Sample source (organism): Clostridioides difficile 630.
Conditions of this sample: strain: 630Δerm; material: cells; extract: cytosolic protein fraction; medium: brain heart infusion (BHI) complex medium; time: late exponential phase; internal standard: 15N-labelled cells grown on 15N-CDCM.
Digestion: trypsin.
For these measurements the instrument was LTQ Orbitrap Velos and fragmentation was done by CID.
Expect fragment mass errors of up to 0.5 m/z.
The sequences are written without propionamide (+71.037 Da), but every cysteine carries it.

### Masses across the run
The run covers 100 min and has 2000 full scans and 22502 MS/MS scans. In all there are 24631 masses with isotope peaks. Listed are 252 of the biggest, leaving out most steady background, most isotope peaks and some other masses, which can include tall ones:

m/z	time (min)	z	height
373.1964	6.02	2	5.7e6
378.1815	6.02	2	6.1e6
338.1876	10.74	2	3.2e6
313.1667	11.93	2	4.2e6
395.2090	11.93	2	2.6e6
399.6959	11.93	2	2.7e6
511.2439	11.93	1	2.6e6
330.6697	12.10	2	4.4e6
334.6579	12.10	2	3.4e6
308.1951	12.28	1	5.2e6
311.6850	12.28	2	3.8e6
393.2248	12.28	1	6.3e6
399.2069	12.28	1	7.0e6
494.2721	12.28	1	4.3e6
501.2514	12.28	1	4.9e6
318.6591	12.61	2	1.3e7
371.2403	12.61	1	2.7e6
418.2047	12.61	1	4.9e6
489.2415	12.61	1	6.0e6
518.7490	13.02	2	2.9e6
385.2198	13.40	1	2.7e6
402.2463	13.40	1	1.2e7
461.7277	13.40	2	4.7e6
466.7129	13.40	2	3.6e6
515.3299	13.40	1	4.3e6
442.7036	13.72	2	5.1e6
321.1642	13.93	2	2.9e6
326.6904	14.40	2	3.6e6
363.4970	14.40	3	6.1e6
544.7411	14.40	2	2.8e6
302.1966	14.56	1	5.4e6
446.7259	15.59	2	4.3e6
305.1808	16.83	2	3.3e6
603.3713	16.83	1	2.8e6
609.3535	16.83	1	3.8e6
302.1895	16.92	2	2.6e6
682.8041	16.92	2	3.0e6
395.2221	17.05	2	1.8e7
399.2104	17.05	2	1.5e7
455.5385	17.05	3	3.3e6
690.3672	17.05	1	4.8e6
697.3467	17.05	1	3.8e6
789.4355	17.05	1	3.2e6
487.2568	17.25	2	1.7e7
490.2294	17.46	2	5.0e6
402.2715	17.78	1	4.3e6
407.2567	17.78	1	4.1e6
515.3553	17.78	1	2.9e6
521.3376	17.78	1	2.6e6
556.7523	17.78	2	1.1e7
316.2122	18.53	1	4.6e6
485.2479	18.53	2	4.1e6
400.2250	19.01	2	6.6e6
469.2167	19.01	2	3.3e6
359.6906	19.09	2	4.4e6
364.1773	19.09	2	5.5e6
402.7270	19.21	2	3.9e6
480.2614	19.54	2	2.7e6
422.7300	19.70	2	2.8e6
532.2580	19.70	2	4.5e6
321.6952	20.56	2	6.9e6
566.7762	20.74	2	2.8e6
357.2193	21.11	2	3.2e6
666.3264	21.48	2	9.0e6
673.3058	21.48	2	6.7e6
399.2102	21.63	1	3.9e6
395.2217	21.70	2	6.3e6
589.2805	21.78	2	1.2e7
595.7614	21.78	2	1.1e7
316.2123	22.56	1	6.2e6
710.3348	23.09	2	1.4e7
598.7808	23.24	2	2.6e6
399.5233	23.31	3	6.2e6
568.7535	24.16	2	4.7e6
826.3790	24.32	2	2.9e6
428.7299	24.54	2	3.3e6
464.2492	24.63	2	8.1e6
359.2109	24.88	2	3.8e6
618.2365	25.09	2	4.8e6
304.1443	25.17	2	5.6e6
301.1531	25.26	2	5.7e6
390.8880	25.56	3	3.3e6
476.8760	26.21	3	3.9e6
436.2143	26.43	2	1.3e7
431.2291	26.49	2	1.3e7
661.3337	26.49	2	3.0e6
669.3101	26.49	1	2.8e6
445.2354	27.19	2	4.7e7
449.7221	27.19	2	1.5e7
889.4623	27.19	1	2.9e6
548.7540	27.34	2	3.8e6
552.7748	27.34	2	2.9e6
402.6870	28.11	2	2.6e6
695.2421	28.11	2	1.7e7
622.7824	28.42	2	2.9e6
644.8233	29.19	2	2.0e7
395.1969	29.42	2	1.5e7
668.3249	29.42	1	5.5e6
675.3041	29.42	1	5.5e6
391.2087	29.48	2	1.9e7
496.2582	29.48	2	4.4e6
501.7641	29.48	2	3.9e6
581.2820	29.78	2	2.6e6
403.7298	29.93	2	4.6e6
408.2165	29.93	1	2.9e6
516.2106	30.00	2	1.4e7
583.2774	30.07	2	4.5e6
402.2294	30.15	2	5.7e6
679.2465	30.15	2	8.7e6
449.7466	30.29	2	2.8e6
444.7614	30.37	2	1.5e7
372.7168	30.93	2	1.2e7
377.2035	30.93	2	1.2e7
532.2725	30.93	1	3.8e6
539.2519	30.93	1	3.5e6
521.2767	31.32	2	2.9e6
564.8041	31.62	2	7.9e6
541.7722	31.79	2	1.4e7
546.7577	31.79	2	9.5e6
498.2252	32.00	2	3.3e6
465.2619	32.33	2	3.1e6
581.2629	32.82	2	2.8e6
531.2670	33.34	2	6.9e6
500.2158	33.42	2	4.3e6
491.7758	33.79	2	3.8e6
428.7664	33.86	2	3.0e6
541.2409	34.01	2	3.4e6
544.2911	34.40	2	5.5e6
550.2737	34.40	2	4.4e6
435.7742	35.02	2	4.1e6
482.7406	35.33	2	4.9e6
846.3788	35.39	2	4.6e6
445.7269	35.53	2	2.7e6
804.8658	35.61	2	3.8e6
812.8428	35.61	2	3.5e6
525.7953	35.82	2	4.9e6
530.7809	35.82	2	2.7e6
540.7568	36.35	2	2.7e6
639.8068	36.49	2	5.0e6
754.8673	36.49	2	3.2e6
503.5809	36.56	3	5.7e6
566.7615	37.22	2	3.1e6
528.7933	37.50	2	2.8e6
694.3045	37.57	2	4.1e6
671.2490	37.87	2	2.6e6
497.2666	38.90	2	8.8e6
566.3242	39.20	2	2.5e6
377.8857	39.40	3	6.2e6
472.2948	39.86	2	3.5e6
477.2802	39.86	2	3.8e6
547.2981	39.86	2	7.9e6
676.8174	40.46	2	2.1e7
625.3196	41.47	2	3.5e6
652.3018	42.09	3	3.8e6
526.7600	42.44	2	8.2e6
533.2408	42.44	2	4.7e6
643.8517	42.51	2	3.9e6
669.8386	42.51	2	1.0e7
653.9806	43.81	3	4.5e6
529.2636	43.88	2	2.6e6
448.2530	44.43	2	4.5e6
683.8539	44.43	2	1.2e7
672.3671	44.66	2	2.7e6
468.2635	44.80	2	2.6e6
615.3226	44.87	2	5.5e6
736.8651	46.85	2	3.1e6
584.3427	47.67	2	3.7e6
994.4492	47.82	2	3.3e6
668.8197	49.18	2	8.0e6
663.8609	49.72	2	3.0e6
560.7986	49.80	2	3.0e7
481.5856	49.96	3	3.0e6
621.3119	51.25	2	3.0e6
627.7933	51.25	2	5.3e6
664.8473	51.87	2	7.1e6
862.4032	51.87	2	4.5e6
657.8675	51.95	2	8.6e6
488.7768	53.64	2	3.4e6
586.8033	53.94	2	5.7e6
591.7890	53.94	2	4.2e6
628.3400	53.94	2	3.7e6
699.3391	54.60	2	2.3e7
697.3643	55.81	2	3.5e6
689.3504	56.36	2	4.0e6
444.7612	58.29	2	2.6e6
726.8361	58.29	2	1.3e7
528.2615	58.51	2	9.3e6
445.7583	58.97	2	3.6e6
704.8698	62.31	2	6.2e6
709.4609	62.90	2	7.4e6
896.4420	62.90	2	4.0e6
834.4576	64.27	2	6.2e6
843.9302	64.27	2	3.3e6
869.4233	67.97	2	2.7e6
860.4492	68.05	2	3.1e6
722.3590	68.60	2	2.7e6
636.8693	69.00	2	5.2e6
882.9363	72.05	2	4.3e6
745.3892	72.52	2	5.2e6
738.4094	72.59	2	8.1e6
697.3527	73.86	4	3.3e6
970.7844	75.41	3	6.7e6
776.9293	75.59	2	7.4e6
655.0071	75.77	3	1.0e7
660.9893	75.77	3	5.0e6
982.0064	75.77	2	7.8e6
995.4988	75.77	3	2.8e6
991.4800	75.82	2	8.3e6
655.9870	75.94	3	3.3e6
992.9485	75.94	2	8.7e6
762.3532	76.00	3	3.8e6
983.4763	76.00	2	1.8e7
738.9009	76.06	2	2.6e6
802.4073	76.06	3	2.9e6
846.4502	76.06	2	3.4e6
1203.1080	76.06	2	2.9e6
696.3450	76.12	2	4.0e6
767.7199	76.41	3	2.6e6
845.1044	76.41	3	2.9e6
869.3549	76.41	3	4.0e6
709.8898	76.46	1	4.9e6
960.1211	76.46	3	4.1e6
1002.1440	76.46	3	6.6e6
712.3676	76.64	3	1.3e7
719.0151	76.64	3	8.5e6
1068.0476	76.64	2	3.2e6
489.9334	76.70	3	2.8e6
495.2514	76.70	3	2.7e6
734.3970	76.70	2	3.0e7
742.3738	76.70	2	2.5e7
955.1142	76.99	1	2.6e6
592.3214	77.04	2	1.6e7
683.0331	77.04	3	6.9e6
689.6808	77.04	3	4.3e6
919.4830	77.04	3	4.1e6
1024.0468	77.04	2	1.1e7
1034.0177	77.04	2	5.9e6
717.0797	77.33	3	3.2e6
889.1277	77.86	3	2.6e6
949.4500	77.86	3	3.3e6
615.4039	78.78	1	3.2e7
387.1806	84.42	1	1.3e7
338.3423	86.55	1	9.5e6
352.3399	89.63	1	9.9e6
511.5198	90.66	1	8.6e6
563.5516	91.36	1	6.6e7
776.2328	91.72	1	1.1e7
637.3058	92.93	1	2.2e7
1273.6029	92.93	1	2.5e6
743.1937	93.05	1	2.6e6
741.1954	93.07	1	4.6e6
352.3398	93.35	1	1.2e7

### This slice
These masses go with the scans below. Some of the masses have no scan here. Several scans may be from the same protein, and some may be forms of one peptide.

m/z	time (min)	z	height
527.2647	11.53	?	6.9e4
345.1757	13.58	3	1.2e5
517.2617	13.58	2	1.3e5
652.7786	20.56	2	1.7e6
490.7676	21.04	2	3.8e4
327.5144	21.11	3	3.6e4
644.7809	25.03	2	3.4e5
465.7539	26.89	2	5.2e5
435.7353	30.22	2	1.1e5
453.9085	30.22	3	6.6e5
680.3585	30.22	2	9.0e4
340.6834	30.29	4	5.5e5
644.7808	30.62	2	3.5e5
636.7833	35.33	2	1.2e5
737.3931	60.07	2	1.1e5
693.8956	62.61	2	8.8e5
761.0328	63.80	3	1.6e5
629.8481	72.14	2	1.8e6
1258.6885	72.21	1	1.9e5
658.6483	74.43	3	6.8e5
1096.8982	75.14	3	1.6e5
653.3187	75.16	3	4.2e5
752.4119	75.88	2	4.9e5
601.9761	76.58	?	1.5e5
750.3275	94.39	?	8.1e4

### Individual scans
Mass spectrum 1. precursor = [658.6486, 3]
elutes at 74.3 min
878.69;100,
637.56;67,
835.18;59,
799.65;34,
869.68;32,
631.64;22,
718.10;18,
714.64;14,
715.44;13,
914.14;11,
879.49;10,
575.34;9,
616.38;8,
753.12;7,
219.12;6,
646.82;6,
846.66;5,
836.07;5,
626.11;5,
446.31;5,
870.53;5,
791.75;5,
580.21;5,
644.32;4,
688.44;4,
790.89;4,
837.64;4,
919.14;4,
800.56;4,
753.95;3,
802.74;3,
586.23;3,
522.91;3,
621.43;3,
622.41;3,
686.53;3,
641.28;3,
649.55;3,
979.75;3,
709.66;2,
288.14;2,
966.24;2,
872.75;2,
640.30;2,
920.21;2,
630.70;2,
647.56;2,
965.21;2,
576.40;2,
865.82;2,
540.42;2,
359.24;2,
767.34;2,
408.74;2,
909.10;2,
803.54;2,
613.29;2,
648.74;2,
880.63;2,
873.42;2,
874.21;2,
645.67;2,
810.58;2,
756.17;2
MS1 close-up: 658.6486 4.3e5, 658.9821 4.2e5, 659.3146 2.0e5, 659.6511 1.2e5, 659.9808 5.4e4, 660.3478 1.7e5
Peak labels: 878.69 -> y15^2+; 835.18 -> y14^2+; 799.65 -> y13^2+; 869.68 -> y15-18^2+; 718.10 -> y12^2+; 914.14 -> y16^2+; 575.34 -> y5; 219.12 -> b2; 446.31 -> y4; 688.44 -> y6; 522.91 -> y9^2+; 576.40 -> y5 isotope; 540.42 -> b5; 359.24 -> b4-18
Call: M[+15.9949]ASAYNM[+15.9949]EVEKIEASLR
Probability: 99%
Lower-ranked matches: none
Source protein: Trigger factor (tig, Q180E9)

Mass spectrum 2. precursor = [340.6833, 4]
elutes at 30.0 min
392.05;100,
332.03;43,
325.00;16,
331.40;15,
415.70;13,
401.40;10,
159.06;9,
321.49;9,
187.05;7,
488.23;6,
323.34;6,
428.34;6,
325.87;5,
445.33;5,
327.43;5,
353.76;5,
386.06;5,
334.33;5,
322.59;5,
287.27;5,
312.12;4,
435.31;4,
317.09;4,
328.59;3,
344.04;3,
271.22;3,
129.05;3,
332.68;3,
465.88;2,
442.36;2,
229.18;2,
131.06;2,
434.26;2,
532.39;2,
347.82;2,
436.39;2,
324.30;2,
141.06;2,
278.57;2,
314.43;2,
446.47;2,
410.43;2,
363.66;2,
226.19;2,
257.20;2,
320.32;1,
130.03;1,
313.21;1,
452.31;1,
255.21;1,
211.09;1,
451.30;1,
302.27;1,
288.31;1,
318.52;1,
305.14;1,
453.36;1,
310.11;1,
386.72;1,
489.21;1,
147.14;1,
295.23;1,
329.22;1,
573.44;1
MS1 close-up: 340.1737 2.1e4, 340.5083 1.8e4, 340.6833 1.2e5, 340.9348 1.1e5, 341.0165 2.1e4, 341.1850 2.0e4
Peak labels: 392.05 -> y10^3+; 325.00 -> b9^3+; 415.70 -> y11^3+; 401.40 -> y7^2+; 159.06 -> a2; 187.05 -> b2; 445.33 -> y4; 465.88 -> y8^2+; 446.47 -> y4 isotope
Call: DADKEDIKGQIK
Probability: 99%
Lower-ranked matches: none
Source protein: Trigger factor (tig, Q180E9)

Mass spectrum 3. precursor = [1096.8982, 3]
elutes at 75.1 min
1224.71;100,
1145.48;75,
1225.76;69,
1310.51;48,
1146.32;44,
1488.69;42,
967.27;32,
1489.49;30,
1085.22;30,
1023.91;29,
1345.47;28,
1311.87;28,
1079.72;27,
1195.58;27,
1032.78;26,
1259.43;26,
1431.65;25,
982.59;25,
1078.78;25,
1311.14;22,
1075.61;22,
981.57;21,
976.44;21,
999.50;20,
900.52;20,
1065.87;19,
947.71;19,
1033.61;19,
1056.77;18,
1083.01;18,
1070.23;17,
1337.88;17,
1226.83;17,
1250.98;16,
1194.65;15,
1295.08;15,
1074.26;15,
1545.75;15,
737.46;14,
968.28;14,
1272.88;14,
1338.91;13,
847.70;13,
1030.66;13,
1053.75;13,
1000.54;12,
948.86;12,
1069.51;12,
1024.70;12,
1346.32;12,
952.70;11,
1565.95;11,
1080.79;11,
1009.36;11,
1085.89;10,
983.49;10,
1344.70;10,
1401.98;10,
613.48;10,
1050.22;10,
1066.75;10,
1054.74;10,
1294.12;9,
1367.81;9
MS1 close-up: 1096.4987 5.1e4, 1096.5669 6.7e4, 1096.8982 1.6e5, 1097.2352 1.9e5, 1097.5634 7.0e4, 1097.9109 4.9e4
Peak labels: 1224.71 -> y10; 1145.48 -> y20^2+ or b22^2+; 1225.76 -> y10 isotope; 1488.69 -> y27^2+; 967.27 -> b19-18^2+; 1032.78 -> b20^2+; 982.59 -> y8-17 or b10-17; 981.57 -> b10-18 or y8-18; 999.50 -> b10 or y8; 900.52 -> y7; 947.71 -> y16^2+; 1337.88 -> y11; 1194.65 -> y21^2+ or b23^2+; 1338.91 -> y11 isotope; 847.70 -> y14^2+; 1565.95 -> y13; 1344.70 -> y24^2+
Call: QAIDGDTAQVGPQIAEKLDIPQVTYVQDFK as its M+1 isotope
Probability: 60%
Lower-ranked matches: Q[+0.9840]AIDGDTAQVGPQIAEKLDIPQVTYVQDFK, probability 25%; QAIDGDTAQ[+0.9840]VGPQIAEKLDIPQVTYVQDFK, probability 10%
Either deamidation, or the instrument picked a heavier isotope.
Source protein: Electron transfer flavoprotein small subunit (etfB1, Q188I4)

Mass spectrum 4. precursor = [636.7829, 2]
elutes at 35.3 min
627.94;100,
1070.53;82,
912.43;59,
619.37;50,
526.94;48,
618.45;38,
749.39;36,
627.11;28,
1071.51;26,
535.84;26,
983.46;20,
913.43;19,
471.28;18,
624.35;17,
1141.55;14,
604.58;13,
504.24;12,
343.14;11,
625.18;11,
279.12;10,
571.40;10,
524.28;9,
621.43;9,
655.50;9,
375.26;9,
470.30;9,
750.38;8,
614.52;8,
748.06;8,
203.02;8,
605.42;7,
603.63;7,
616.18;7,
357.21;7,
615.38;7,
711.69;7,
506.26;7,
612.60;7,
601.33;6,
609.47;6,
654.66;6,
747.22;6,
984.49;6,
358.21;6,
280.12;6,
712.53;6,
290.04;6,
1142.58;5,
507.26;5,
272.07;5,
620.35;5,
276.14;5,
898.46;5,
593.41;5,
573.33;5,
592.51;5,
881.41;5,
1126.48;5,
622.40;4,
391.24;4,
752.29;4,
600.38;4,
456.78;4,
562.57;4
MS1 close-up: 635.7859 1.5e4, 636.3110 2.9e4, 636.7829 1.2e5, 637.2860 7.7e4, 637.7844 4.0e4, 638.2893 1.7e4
Peak labels: 627.94 -> prec-18^2+; 1070.53 -> y9; 912.43 -> y7; 526.94 -> y9-18^2+; 749.39 -> y6; 1071.51 -> y9 isotope; 535.84 -> y9^2+; 983.46 -> y8; 913.43 -> y7 isotope; 1141.55 -> y10; 504.24 -> y4; 343.14 -> b4-18; 571.40 -> y10^2+; 524.28 -> b5; 375.26 -> y3; 750.38 -> y6 isotope; 203.02 -> b2; 357.21 -> y3-18; 506.26 -> b5-18; 984.49 -> y8 isotope; 290.04 -> b3; 1142.58 -> y10 isotope; 272.07 -> b3-18; 276.14 -> y2; 898.46 -> b8; 881.41 -> b8-17; 1126.48 -> b10; 752.29 -> b7-17; 456.78 -> y7^2+
Call: MASAYNMEVEK
Probability: 98%
Lower-ranked matches: none
Source protein: Trigger factor (tig, Q180E9)

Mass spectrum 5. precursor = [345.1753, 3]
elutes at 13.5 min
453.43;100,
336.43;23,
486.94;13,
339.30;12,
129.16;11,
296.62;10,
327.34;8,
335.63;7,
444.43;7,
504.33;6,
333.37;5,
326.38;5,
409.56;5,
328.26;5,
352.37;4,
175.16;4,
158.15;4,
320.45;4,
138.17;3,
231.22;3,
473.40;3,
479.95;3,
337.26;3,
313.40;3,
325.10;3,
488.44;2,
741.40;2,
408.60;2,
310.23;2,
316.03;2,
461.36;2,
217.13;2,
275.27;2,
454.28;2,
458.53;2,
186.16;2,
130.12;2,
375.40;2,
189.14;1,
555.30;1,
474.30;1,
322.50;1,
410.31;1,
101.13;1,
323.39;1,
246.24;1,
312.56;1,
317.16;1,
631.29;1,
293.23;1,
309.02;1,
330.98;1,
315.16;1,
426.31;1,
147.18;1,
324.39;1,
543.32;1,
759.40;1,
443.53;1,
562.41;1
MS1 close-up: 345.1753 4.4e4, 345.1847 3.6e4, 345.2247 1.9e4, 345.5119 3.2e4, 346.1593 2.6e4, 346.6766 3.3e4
Peak labels: 453.43 -> y8^2+; 339.30 -> prec-18^3+; 129.16 -> b2; 352.37 -> y6^2+; 138.17 -> y2^2+; 231.22 -> y4^2+; 741.40 -> b8-18; 461.36 -> y4
Call: GASDIEADKK
Probability: 99%
Lower-ranked matches: none
Source protein: Phosphoglucomutase (pgm, Q186D0)

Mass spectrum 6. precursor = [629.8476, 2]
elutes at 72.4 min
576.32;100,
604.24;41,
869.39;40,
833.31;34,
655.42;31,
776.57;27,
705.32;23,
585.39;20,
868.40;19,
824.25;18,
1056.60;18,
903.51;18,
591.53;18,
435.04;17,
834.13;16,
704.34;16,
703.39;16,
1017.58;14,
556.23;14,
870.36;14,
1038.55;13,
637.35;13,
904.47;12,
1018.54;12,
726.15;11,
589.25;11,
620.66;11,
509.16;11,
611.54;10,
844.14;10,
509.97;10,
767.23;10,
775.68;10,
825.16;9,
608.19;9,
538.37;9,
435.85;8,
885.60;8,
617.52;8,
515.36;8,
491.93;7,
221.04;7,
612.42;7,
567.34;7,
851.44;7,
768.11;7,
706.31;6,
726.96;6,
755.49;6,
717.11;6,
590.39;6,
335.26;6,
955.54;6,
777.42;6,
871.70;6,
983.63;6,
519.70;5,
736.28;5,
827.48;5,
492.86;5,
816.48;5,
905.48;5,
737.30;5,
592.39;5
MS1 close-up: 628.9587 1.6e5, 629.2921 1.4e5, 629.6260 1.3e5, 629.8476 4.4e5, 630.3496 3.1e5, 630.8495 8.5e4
Peak labels: 604.24 -> y6; 655.42 -> b6; 1056.60 -> b10; 703.39 -> y7; 556.23 -> b5; 1038.55 -> b10-18; 637.35 -> b6-18; 620.66 -> prec-18^2+; 538.37 -> b5-18; 955.54 -> b9; 816.48 -> y8
Call: TIDLLVDNATIA
Probability: 90%
Lower-ranked matches: none
Source protein: Trigger factor (tig, Q180E9)

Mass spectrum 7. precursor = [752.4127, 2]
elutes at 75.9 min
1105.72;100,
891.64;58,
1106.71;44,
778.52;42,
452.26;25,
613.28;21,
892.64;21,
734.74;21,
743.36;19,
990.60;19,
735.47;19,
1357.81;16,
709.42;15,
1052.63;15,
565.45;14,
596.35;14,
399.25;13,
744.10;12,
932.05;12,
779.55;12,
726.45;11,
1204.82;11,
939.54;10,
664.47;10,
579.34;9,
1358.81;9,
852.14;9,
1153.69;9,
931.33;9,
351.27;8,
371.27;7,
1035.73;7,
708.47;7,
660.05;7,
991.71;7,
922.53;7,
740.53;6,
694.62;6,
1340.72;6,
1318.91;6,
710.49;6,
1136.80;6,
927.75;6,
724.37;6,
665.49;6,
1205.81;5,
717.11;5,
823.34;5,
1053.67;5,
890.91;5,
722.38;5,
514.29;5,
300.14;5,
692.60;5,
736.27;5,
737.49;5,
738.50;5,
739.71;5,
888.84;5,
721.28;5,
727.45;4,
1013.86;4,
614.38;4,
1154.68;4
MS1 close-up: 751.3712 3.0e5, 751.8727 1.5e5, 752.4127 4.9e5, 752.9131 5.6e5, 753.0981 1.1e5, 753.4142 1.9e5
Peak labels: 1105.72 -> y10; 891.64 -> y8; 1106.71 -> y10 isotope; 778.52 -> y7; 452.26 -> y4; 613.28 -> b6; 892.64 -> y8 isotope; 743.36 -> prec-18^2+; 990.60 -> y9; 1357.81 -> b13; 709.42 -> b7-17; 1052.63 -> b10; 565.45 -> y5; 596.35 -> b6-17; 399.25 -> b4; 779.55 -> y7 isotope; 726.45 -> b7; 1204.82 -> y11; 939.54 -> b9; 664.47 -> y6; 1358.81 -> b13 isotope; 1153.69 -> b11; 351.27 -> y3; 371.27 -> a4; 1035.73 -> b10-17; 708.47 -> b7-18; 660.05 -> y12^2+; 991.71 -> y9 isotope; 922.53 -> b9-17; 1340.72 -> b13-17; 1318.91 -> y12; 710.49 -> b7-17 isotope; 1136.80 -> b11-17; 1205.81 -> y11 isotope; 717.11 -> y13^2+; 1053.67 -> b10 isotope; 514.29 -> b5; 300.14 -> b3; 727.45 -> b7 isotope; 614.38 -> b6 isotope; 1154.68 -> b11 isotope
Call: ANNVDVLNVLTGFK
Probability: 99%
Lower-ranked matches: none
Source protein: Phosphoglucomutase (pgm, Q186D0)

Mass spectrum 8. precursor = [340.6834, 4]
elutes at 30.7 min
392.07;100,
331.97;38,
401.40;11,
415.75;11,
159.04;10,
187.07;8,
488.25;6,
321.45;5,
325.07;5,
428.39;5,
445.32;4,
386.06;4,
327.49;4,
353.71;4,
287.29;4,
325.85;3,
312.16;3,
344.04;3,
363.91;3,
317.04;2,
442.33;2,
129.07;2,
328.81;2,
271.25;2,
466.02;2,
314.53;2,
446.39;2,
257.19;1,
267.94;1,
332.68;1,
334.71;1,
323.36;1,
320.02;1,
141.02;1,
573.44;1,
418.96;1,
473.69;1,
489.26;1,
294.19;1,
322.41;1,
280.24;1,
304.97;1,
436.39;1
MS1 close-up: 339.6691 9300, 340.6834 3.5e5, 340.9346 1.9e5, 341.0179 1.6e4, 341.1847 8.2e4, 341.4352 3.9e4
The same precursor as scan 2. The peaks in common include that scan's b2, y4, y7^2+, y10^3+ and y11^3+.
Peak labels: 392.07 -> y10^3+; 401.40 -> y7^2+; 415.75 -> y11^3+; 159.04 -> a2; 187.07 -> b2; 445.32 -> y4; 287.29 -> y5^2+; 129.07 -> y1-18; 446.39 -> y4 isotope
Call: DADKEDIKGQIK
Probability: 99%
Lower-ranked matches: none
Source protein: Trigger factor (tig, Q180E9)

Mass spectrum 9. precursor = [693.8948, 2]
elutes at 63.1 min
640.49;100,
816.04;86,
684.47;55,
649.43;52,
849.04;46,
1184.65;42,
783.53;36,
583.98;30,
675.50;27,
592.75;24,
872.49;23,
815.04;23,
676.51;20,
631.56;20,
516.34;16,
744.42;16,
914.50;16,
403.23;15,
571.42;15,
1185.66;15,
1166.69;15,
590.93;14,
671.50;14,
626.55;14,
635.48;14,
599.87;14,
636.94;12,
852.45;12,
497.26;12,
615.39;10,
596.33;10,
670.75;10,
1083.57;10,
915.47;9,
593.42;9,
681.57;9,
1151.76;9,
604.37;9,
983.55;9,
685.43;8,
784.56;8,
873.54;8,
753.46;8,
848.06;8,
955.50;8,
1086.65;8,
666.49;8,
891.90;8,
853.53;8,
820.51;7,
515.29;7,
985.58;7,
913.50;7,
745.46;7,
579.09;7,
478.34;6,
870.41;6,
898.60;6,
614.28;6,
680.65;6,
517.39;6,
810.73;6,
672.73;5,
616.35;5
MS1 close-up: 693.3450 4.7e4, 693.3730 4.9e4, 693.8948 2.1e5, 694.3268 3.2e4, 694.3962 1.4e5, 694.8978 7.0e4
Against scan 6, this peptide measures about 128.09 Da heavier. The peaks in common include that scan's y6. Moved by the same mass: scan 6's b5 to 684.47 (b6 here), b6 to 783.53 (b7 here), b9 to 1083.57 (b10 here), b10 to 1184.65 (b11 here).
Peak labels: 684.47 -> b6; 649.43 -> b12^2+; 1184.65 -> b11; 783.53 -> b7; 571.42 -> b5; 1185.66 -> b11 isotope; 1166.69 -> b11-18; 1083.57 -> b10; 604.37 -> y6; 685.43 -> b6 isotope; 784.56 -> b7 isotope; 666.49 -> b6-18; 898.60 -> b8
Call: KTIDLLVDNATIA
Probability: 99%
Lower-ranked matches: none
Source protein: Trigger factor (tig, Q180E9)

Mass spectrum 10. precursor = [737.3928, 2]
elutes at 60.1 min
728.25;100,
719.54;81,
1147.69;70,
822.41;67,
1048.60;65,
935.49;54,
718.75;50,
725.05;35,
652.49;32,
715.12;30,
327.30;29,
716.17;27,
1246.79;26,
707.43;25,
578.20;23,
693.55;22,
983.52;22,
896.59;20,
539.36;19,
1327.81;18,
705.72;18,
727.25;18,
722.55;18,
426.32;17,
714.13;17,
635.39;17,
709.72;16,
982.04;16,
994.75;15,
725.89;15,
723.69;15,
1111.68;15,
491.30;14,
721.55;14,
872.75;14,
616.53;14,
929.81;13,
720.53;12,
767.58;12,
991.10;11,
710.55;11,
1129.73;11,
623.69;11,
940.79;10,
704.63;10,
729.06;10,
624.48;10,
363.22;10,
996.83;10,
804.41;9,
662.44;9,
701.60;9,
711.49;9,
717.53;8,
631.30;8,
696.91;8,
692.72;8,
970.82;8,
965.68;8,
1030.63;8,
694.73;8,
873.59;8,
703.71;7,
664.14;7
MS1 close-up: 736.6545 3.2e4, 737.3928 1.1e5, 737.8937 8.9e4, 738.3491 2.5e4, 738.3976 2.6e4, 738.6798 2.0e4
Peak labels: 728.25 -> prec-18^2+; 1147.69 -> y10; 822.41 -> y7; 1048.60 -> y9; 935.49 -> y8; 652.49 -> b6; 327.30 -> b3; 1246.79 -> y11; 707.43 -> y6; 578.20 -> y5; 983.52 -> b9; 896.59 -> b8; 539.36 -> b5; 1327.81 -> b12; 426.32 -> b4; 635.39 -> b6-17; 1111.68 -> b10; 491.30 -> y4; 767.58 -> b7; 363.22 -> y3; 804.41 -> y7-18; 965.68 -> b9-18
Call: NLVVLLDESQDTK
Probability: 99%
Lower-ranked matches: none
Source protein: Phosphoglucomutase (pgm, Q186D0)

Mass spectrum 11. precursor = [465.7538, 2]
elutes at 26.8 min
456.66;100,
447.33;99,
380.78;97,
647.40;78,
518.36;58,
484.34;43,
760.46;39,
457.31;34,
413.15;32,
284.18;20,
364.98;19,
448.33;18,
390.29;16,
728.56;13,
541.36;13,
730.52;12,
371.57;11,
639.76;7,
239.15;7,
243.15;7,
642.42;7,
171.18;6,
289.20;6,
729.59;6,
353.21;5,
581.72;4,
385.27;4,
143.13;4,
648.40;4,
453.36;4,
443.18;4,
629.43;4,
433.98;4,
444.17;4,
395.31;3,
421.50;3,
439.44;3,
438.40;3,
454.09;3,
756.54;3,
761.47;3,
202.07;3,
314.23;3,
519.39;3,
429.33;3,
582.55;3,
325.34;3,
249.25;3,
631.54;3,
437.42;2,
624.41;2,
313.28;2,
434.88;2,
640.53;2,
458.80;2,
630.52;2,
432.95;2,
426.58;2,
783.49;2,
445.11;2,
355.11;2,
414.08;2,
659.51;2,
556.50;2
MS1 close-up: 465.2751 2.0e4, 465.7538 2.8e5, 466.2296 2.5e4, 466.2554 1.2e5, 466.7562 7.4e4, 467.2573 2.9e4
Peak labels: 456.66 -> prec-18^2+; 447.33 -> y4; 380.78 -> y7^2+; 647.40 -> y6; 518.36 -> y5; 484.34 -> b5; 760.46 -> y7; 284.18 -> b3; 448.33 -> y4 isotope; 390.29 -> y3; 541.36 -> b6; 642.42 -> b7; 171.18 -> b2; 289.20 -> y2; 385.27 -> a4; 143.13 -> a2; 648.40 -> y6 isotope; 629.43 -> y6-18; 395.31 -> b4-18; 756.54 -> b8; 761.47 -> y7 isotope; 519.39 -> y5 isotope; 429.33 -> y4-18; 624.41 -> b7-18
Call: GIIEAGTNR
Probability: 99%
Lower-ranked matches: none
Source protein: Phosphoglucomutase (pgm, Q186D0)

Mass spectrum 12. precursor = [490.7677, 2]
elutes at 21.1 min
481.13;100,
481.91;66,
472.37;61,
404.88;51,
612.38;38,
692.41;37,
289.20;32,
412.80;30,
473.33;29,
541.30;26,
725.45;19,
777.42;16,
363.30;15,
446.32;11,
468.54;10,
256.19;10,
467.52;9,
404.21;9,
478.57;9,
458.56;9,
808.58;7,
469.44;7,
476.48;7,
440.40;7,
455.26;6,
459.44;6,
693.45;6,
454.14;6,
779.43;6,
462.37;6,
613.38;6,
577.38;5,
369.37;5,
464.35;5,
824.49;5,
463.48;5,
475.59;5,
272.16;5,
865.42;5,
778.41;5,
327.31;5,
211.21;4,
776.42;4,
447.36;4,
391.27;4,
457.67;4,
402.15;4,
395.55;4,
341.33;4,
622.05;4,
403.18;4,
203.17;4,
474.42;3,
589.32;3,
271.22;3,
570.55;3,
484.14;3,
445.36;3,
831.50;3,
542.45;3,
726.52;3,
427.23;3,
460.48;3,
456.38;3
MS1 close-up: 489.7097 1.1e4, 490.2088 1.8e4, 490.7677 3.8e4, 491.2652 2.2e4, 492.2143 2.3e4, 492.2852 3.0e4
Peak labels: 612.38 -> y5; 692.41 -> b7; 289.20 -> y2; 412.80 -> y7^2+; 541.30 -> y4; 725.45 -> y6; 363.30 -> y6^2+; 256.19 -> b3; 404.21 -> y3; 440.40 -> b5; 693.45 -> b7 isotope; 613.38 -> y5 isotope; 577.38 -> b6; 369.37 -> b4; 824.49 -> y7; 272.16 -> y2-17; 341.33 -> a4; 542.45 -> y4 isotope; 726.52 -> y6 isotope
Call: GVVIAHDNR
Probability: 99%
Lower-ranked matches: none
Source protein: Phosphoglucomutase (pgm, Q186D0)

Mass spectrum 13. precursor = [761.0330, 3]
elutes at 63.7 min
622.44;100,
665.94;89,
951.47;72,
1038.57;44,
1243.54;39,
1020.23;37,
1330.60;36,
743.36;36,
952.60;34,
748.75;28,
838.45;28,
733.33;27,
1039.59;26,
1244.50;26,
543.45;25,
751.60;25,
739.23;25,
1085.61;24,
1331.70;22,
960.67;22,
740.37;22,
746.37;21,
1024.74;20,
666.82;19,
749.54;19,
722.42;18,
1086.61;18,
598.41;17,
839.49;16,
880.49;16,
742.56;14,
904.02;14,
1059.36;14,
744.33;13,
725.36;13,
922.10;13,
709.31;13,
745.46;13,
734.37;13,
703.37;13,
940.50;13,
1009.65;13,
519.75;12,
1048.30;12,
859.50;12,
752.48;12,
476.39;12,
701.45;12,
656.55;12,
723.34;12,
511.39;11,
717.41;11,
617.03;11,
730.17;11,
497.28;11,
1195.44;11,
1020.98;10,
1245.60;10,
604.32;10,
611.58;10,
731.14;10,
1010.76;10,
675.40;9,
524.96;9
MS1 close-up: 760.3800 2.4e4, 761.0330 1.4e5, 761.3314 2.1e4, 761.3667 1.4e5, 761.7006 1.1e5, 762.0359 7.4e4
Peak labels: 1085.61 -> y10; 746.37 -> y7; 1086.61 -> y10 isotope; 598.41 -> b10^2+; 1009.65 -> y18^2+; 1048.30 -> b9; 859.50 -> y8; 617.03 -> y11^2+; 1195.44 -> b10; 675.40 -> y6
Call: VYWEDGAQVM[+15.9949]PEIANAITEK as its M+1 isotope
Probability: 90%
Lower-ranked matches: none
Source protein: Phosphoglucomutase (pgm, Q186D0)

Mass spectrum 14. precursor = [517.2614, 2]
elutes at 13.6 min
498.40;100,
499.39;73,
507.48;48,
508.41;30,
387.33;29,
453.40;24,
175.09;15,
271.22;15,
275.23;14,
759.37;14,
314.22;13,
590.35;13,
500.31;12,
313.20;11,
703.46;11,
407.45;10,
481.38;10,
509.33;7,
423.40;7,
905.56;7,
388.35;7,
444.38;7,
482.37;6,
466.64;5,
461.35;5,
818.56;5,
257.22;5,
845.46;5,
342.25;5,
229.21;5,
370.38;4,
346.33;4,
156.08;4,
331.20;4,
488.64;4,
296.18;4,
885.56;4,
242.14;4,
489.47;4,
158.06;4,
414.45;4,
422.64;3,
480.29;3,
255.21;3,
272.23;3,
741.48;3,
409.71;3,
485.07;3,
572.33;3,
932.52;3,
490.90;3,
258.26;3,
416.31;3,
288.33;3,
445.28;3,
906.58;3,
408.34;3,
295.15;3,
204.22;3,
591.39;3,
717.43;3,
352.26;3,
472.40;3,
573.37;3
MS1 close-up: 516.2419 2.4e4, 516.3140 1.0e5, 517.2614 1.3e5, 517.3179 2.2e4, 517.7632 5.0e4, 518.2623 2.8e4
Same neutral mass as scan 5, in a different charge state and at about the same time. The peaks in common include that scan's y4, y6^2+ and y8^2+.
Peak labels: 453.40 -> y8^2+; 275.23 -> y2; 759.37 -> b8; 590.35 -> y5; 313.20 -> b4-18; 703.46 -> y6; 905.56 -> y8; 461.35 -> y4; 818.56 -> y7; 257.22 -> y2-18; 331.20 -> b4; 572.33 -> y5-18; 416.31 -> a5; 906.58 -> y8 isotope; 591.39 -> y5 isotope; 352.26 -> y6^2+
Call: GASDIEADKK
Probability: 99%
Lower-ranked matches: none
Source protein: Phosphoglucomutase (pgm, Q186D0)

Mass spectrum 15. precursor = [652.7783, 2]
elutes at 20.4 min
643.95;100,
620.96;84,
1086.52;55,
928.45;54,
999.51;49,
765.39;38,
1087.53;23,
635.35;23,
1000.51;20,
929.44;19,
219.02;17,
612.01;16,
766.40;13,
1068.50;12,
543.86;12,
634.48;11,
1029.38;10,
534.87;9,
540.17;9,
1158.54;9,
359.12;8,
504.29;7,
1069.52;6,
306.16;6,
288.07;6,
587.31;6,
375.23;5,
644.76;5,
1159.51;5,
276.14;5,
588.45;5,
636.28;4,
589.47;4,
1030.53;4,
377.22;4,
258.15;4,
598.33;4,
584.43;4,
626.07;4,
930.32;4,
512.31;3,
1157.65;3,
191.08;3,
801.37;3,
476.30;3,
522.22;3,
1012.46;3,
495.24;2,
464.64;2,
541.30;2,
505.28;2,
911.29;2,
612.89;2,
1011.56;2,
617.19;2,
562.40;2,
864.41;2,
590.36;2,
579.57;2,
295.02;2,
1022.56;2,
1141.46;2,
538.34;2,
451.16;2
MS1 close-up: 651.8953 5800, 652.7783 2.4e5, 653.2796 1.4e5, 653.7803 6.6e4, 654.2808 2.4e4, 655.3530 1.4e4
Relative to scan 4, this peptide measures about 31.99 Da heavier. Shared peaks include scan 4's y2, y3 and y4. Moved by the same mass: scan 4's b10 to 1158.54.
Peak labels: 643.95 -> prec-18^2+; 1086.52 -> y9; 928.45 -> y7; 999.51 -> y8; 765.39 -> y6; 1087.53 -> y9 isotope; 1000.51 -> y8 isotope; 929.44 -> y7 isotope; 219.02 -> b2; 766.40 -> y6 isotope; 1068.50 -> y9-18; 543.86 -> y9^2+; 1029.38 -> b9; 534.87 -> y9-18^2+; 540.17 -> b5; 1158.54 -> b10; 359.12 -> b4-18; 504.29 -> y4; 306.16 -> b3; 288.07 -> b3-18; 375.23 -> y3; 1159.51 -> b10 isotope; 276.14 -> y2; 1030.53 -> b9 isotope; 377.22 -> b4; 258.15 -> y2-18; 512.31 -> a5; 1157.65 -> y10; 191.08 -> a2; 801.37 -> b7; 522.22 -> b5-18; 1012.46 -> b9-17; 541.30 -> b5 isotope; 505.28 -> y4 isotope; 1141.46 -> b10-17
Call: M[+15.9949]ASAYNM[+15.9949]EVEK
Probability: 99%
Lower-ranked matches: none
Source protein: Trigger factor (tig, Q180E9)

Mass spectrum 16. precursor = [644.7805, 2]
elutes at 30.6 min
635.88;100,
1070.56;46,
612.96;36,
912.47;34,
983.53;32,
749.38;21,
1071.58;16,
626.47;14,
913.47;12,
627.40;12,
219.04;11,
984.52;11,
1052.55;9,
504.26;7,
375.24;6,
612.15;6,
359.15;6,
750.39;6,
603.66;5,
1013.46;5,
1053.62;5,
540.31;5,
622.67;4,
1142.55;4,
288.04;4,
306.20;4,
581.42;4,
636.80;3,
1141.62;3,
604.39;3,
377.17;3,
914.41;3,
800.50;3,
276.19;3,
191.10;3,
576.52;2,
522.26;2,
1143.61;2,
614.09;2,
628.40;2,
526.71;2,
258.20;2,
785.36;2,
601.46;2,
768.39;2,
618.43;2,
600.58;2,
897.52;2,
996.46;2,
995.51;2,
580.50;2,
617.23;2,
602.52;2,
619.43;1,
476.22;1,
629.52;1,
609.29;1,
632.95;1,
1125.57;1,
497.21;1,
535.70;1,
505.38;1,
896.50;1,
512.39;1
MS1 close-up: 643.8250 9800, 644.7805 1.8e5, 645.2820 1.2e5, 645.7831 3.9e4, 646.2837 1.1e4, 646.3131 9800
Relative to scan 15, the neutral mass is about 16.00 Da lighter. Shared peaks include that scan's b2, b3, b4, b5, y2, y3 and y4. Moved by the same mass: that scan's b7 to 785.36, b9 to 1013.46, b10 to 1142.55, y6 to 749.38, y7 to 912.47.
Peak labels: 635.88 -> prec-18^2+; 1070.56 -> y9; 912.47 -> y7; 983.53 -> y8; 749.38 -> y6; 1071.58 -> y9 isotope; 913.47 -> y7 isotope; 219.04 -> b2; 984.52 -> y8 isotope; 1052.55 -> y9-18; 504.26 -> y4; 375.24 -> y3; 359.15 -> b4-18; 750.39 -> y6 isotope; 1013.46 -> b9; 1053.62 -> y9-18 isotope; 540.31 -> b5; 1142.55 -> b10; 288.04 -> b3-18; 306.20 -> b3; 1141.62 -> y10; 377.17 -> b4; 914.41 -> b8; 276.19 -> y2; 191.10 -> a2; 522.26 -> b5-18; 1143.61 -> b10 isotope; 785.36 -> b7; 505.38 -> y4 isotope
Call: M[+15.9949]ASAYNMEVEK
Probability: 99%
Lower-ranked matches: none
Source protein: Trigger factor (tig, Q180E9)

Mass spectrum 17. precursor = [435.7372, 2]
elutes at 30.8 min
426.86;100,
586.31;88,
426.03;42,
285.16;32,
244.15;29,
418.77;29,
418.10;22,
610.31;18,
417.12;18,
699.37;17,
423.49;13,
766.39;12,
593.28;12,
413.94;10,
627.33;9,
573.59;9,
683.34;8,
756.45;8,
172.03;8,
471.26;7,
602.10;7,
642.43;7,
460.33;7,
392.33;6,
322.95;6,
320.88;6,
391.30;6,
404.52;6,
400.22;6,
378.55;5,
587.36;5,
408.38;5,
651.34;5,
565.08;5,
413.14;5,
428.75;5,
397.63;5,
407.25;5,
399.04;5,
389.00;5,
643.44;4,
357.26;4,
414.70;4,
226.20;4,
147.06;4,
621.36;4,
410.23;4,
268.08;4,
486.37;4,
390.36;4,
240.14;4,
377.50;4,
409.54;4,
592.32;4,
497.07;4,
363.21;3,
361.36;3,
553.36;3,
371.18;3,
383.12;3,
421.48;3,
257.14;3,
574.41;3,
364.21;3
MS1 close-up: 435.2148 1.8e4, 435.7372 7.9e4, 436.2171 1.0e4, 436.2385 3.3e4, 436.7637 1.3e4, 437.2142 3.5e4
Peak labels: 426.86 -> prec-18^2+; 586.31 -> y5; 285.16 -> b3; 244.15 -> y2; 610.31 -> b6-17; 699.37 -> y6; 627.33 -> b6; 756.45 -> y7; 172.03 -> b2; 471.26 -> y4; 400.22 -> b4; 587.36 -> y5 isotope; 357.26 -> y3; 147.06 -> y1; 268.08 -> b3-17; 383.12 -> b4-17; 257.14 -> a3
Call: NGIDNLPK
Probability: 99%
Lower-ranked matches: none
Source protein: Phosphoglucomutase (pgm, Q186D0)

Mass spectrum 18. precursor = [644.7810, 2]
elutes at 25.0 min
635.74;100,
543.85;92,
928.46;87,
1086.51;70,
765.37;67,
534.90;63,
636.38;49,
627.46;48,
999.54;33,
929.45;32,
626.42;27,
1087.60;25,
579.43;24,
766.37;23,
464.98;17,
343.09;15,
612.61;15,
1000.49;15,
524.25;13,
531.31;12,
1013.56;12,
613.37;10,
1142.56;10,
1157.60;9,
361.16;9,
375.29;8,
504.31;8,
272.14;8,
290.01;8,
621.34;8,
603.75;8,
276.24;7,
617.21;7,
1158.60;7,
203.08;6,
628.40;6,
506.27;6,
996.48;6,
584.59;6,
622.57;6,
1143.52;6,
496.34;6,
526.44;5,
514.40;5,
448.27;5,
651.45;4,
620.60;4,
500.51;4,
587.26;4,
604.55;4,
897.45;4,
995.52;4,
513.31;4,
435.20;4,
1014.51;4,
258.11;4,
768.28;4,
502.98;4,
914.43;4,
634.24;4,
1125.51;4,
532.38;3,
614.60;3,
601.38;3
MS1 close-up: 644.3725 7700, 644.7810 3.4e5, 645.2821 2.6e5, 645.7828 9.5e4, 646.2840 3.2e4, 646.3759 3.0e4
The same precursor as scan 16, but 6 min earlier. A modification may sit on another residue here, which would move the fragments between the two sites. Shared peaks include that scan's b8, b9, b10, y2, y3 and y4.
Peak labels: 635.74 -> prec-18^2+; 543.85 -> y9^2+; 928.46 -> y7; 1086.51 -> y9; 765.37 -> y6; 534.90 -> y9-18^2+; 999.54 -> y8; 929.45 -> y7 isotope; 1087.60 -> y9 isotope; 579.43 -> y10^2+; 766.37 -> y6 isotope; 464.98 -> y7^2+; 343.09 -> b4-18; 1000.49 -> y8 isotope; 524.25 -> b5; 1013.56 -> b9; 1142.56 -> b10; 1157.60 -> y10; 361.16 -> b4; 375.29 -> y3; 504.31 -> y4; 272.14 -> b3-18; 621.34 -> b6-17; 276.24 -> y2; 1158.60 -> y10 isotope; 203.08 -> b2; 506.27 -> b5-18; 996.48 -> b9-17; 1143.52 -> b10 isotope; 496.34 -> a5; 651.45 -> y5; 897.45 -> b8-17; 995.52 -> b9-18; 1014.51 -> b9 isotope; 258.11 -> y2-18; 768.28 -> b7-17; 914.43 -> b8; 634.24 -> y5-17; 1125.51 -> b10-17
Call: MASAYNM[+15.9949]EVEK
Probability: 99%
Lower-ranked matches: none
Source protein: Trigger factor (tig, Q180E9)

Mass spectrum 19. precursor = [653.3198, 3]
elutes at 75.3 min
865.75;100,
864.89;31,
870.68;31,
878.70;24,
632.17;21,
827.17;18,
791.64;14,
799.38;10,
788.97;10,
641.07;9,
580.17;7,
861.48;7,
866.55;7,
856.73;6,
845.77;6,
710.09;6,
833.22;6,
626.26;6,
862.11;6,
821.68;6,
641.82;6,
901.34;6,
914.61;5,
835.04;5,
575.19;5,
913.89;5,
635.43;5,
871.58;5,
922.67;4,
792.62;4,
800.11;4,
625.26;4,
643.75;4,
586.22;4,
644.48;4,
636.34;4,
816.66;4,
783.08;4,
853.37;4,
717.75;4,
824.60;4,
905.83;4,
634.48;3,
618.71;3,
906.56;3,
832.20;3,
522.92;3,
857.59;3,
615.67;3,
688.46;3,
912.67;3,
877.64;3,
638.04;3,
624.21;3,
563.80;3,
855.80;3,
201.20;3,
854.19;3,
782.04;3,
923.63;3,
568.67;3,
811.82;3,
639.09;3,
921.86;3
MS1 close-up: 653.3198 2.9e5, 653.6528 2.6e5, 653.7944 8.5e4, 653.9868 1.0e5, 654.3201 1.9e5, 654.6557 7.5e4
Compared with scan 1, the neutral mass is about 15.99 Da lighter. The peaks in common include that scan's y5, y6 and y15^2+.
Peak labels: 878.70 -> y15^2+; 799.38 -> y13^2+ or y7-17; 575.19 -> y5; 688.46 -> y6
Call: MASAYNM[+15.9949]EVEKIEASLR
Probability: 70%
Lower-ranked matches: M[+15.9949]ASAYNMEVEKIEASLR, probability 30%
Too few site-determining ions to place the modification firmly.
Source protein: Trigger factor (tig, Q180E9)

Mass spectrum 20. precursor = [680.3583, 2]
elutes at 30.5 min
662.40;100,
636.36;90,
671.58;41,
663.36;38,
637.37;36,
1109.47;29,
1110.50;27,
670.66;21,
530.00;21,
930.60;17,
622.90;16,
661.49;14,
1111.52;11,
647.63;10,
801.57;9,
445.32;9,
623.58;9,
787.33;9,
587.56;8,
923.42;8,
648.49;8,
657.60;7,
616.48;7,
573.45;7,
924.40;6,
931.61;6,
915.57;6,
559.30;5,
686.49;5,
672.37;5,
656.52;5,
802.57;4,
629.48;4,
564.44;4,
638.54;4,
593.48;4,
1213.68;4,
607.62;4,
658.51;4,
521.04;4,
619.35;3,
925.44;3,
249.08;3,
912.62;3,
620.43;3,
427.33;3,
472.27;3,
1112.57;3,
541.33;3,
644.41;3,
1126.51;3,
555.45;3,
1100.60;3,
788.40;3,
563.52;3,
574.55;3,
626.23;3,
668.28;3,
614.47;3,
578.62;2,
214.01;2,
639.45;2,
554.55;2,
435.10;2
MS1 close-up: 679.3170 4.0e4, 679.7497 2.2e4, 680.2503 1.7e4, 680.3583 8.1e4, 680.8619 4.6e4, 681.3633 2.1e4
Peak labels: 671.58 -> prec-18^2+; 530.00 -> y9^2+; 930.60 -> y8; 622.90 -> y11^2+; 801.57 -> y7; 445.32 -> y4; 787.33 -> b7; 587.56 -> y10^2+; 573.45 -> y5; 931.61 -> y8 isotope; 915.57 -> b8; 559.30 -> b5; 686.49 -> y6; 802.57 -> y7 isotope; 1213.68 -> b11; 912.62 -> y8-18; 427.33 -> y4-18; 541.33 -> b5-18; 555.45 -> y5-18; 1100.60 -> b10; 788.40 -> b7 isotope; 574.55 -> y5 isotope
Call: DADKEDIKGQIK
Probability: 99%
Lower-ranked matches: none
Source protein: Trigger factor (tig, Q180E9)

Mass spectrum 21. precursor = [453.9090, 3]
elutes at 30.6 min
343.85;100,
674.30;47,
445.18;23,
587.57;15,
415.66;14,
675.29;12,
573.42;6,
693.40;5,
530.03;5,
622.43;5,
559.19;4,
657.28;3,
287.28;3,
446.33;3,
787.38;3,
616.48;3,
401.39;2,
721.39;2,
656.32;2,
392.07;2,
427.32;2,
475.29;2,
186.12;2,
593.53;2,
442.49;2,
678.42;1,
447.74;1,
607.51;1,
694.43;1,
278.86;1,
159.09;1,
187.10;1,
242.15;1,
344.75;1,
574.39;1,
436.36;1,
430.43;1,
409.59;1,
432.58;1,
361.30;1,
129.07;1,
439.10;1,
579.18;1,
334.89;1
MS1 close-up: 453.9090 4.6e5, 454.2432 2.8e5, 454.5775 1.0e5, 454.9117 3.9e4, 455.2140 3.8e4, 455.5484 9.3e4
The same neutral mass as scan 8, at another charge and at about the same time. The peaks in common include scan 8's y4, y5^2+, y7^2+ and y11^3+.
Peak labels: 343.85 -> y6^2+; 674.30 -> b6; 445.18 -> y4; 587.57 -> y10^2+; 415.66 -> y11^3+; 675.29 -> b6 isotope; 573.42 -> y5; 530.03 -> y9^2+; 559.19 -> b5; 657.28 -> b6-17; 287.28 -> y5^2+; 446.33 -> y4 isotope; 787.38 -> b7; 401.39 -> y7^2+; 574.39 -> y5 isotope
Call: DADKEDIKGQIK
Probability: 99%
Lower-ranked matches: none
Source protein: Trigger factor (tig, Q180E9)

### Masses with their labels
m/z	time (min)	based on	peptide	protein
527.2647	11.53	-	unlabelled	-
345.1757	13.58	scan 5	GASDIEADKK	pgm
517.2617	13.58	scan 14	GASDIEADKK	pgm
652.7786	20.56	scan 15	M[+15.9949]ASAYNM[+15.9949]EVEK	tig
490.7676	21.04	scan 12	GVVIAHDNR	pgm
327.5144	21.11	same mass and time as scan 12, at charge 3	GVVIAHDNR	pgm
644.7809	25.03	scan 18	MASAYNM[+15.9949]EVEK	tig
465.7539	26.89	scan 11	GIIEAGTNR	pgm
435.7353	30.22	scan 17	NGIDNLPK	pgm
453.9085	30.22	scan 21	DADKEDIKGQIK	tig
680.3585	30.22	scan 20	DADKEDIKGQIK	tig
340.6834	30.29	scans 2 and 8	DADKEDIKGQIK	tig
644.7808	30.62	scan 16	M[+15.9949]ASAYNMEVEK	tig
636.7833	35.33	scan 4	MASAYNMEVEK	tig
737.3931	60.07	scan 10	NLVVLLDESQDTK	pgm
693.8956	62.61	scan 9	KTIDLLVDNATIA	tig
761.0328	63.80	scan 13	VYWEDGAQVM[+15.9949]PEIANAITEK as its M+1 isotope	pgm
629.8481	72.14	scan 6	TIDLLVDNATIA	tig
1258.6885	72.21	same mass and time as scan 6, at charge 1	TIDLLVDNATIA	tig
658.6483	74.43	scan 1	M[+15.9949]ASAYNM[+15.9949]EVEKIEASLR	tig
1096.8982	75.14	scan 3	QAIDGDTAQVGPQIAEKLDIPQVTYVQDFK as its M+1 isotope (uncertain)	etfB1
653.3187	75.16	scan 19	MASAYNM[+15.9949]EVEKIEASLR (site uncertain)	tig
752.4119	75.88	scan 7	ANNVDVLNVLTGFK	pgm
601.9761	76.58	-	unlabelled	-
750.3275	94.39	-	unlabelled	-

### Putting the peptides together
- Scans 1, 2, 4, 6, 8, 9, 15, 16, 18, 19, 20 and 21: 5 peptides of Trigger factor (tig, Q180E9). These scans cover residues 385-413 and 416-428 of its 428 residues.
- Scans 5, 7, 10, 11, 12, 13, 14 and 17: 7 peptides of Phosphoglucomutase (pgm, Q186D0). These scans cover residues 51-59, 88-96, 158-177, 196-208, 368-381, 500-507 and 540-549 of its 565 residues.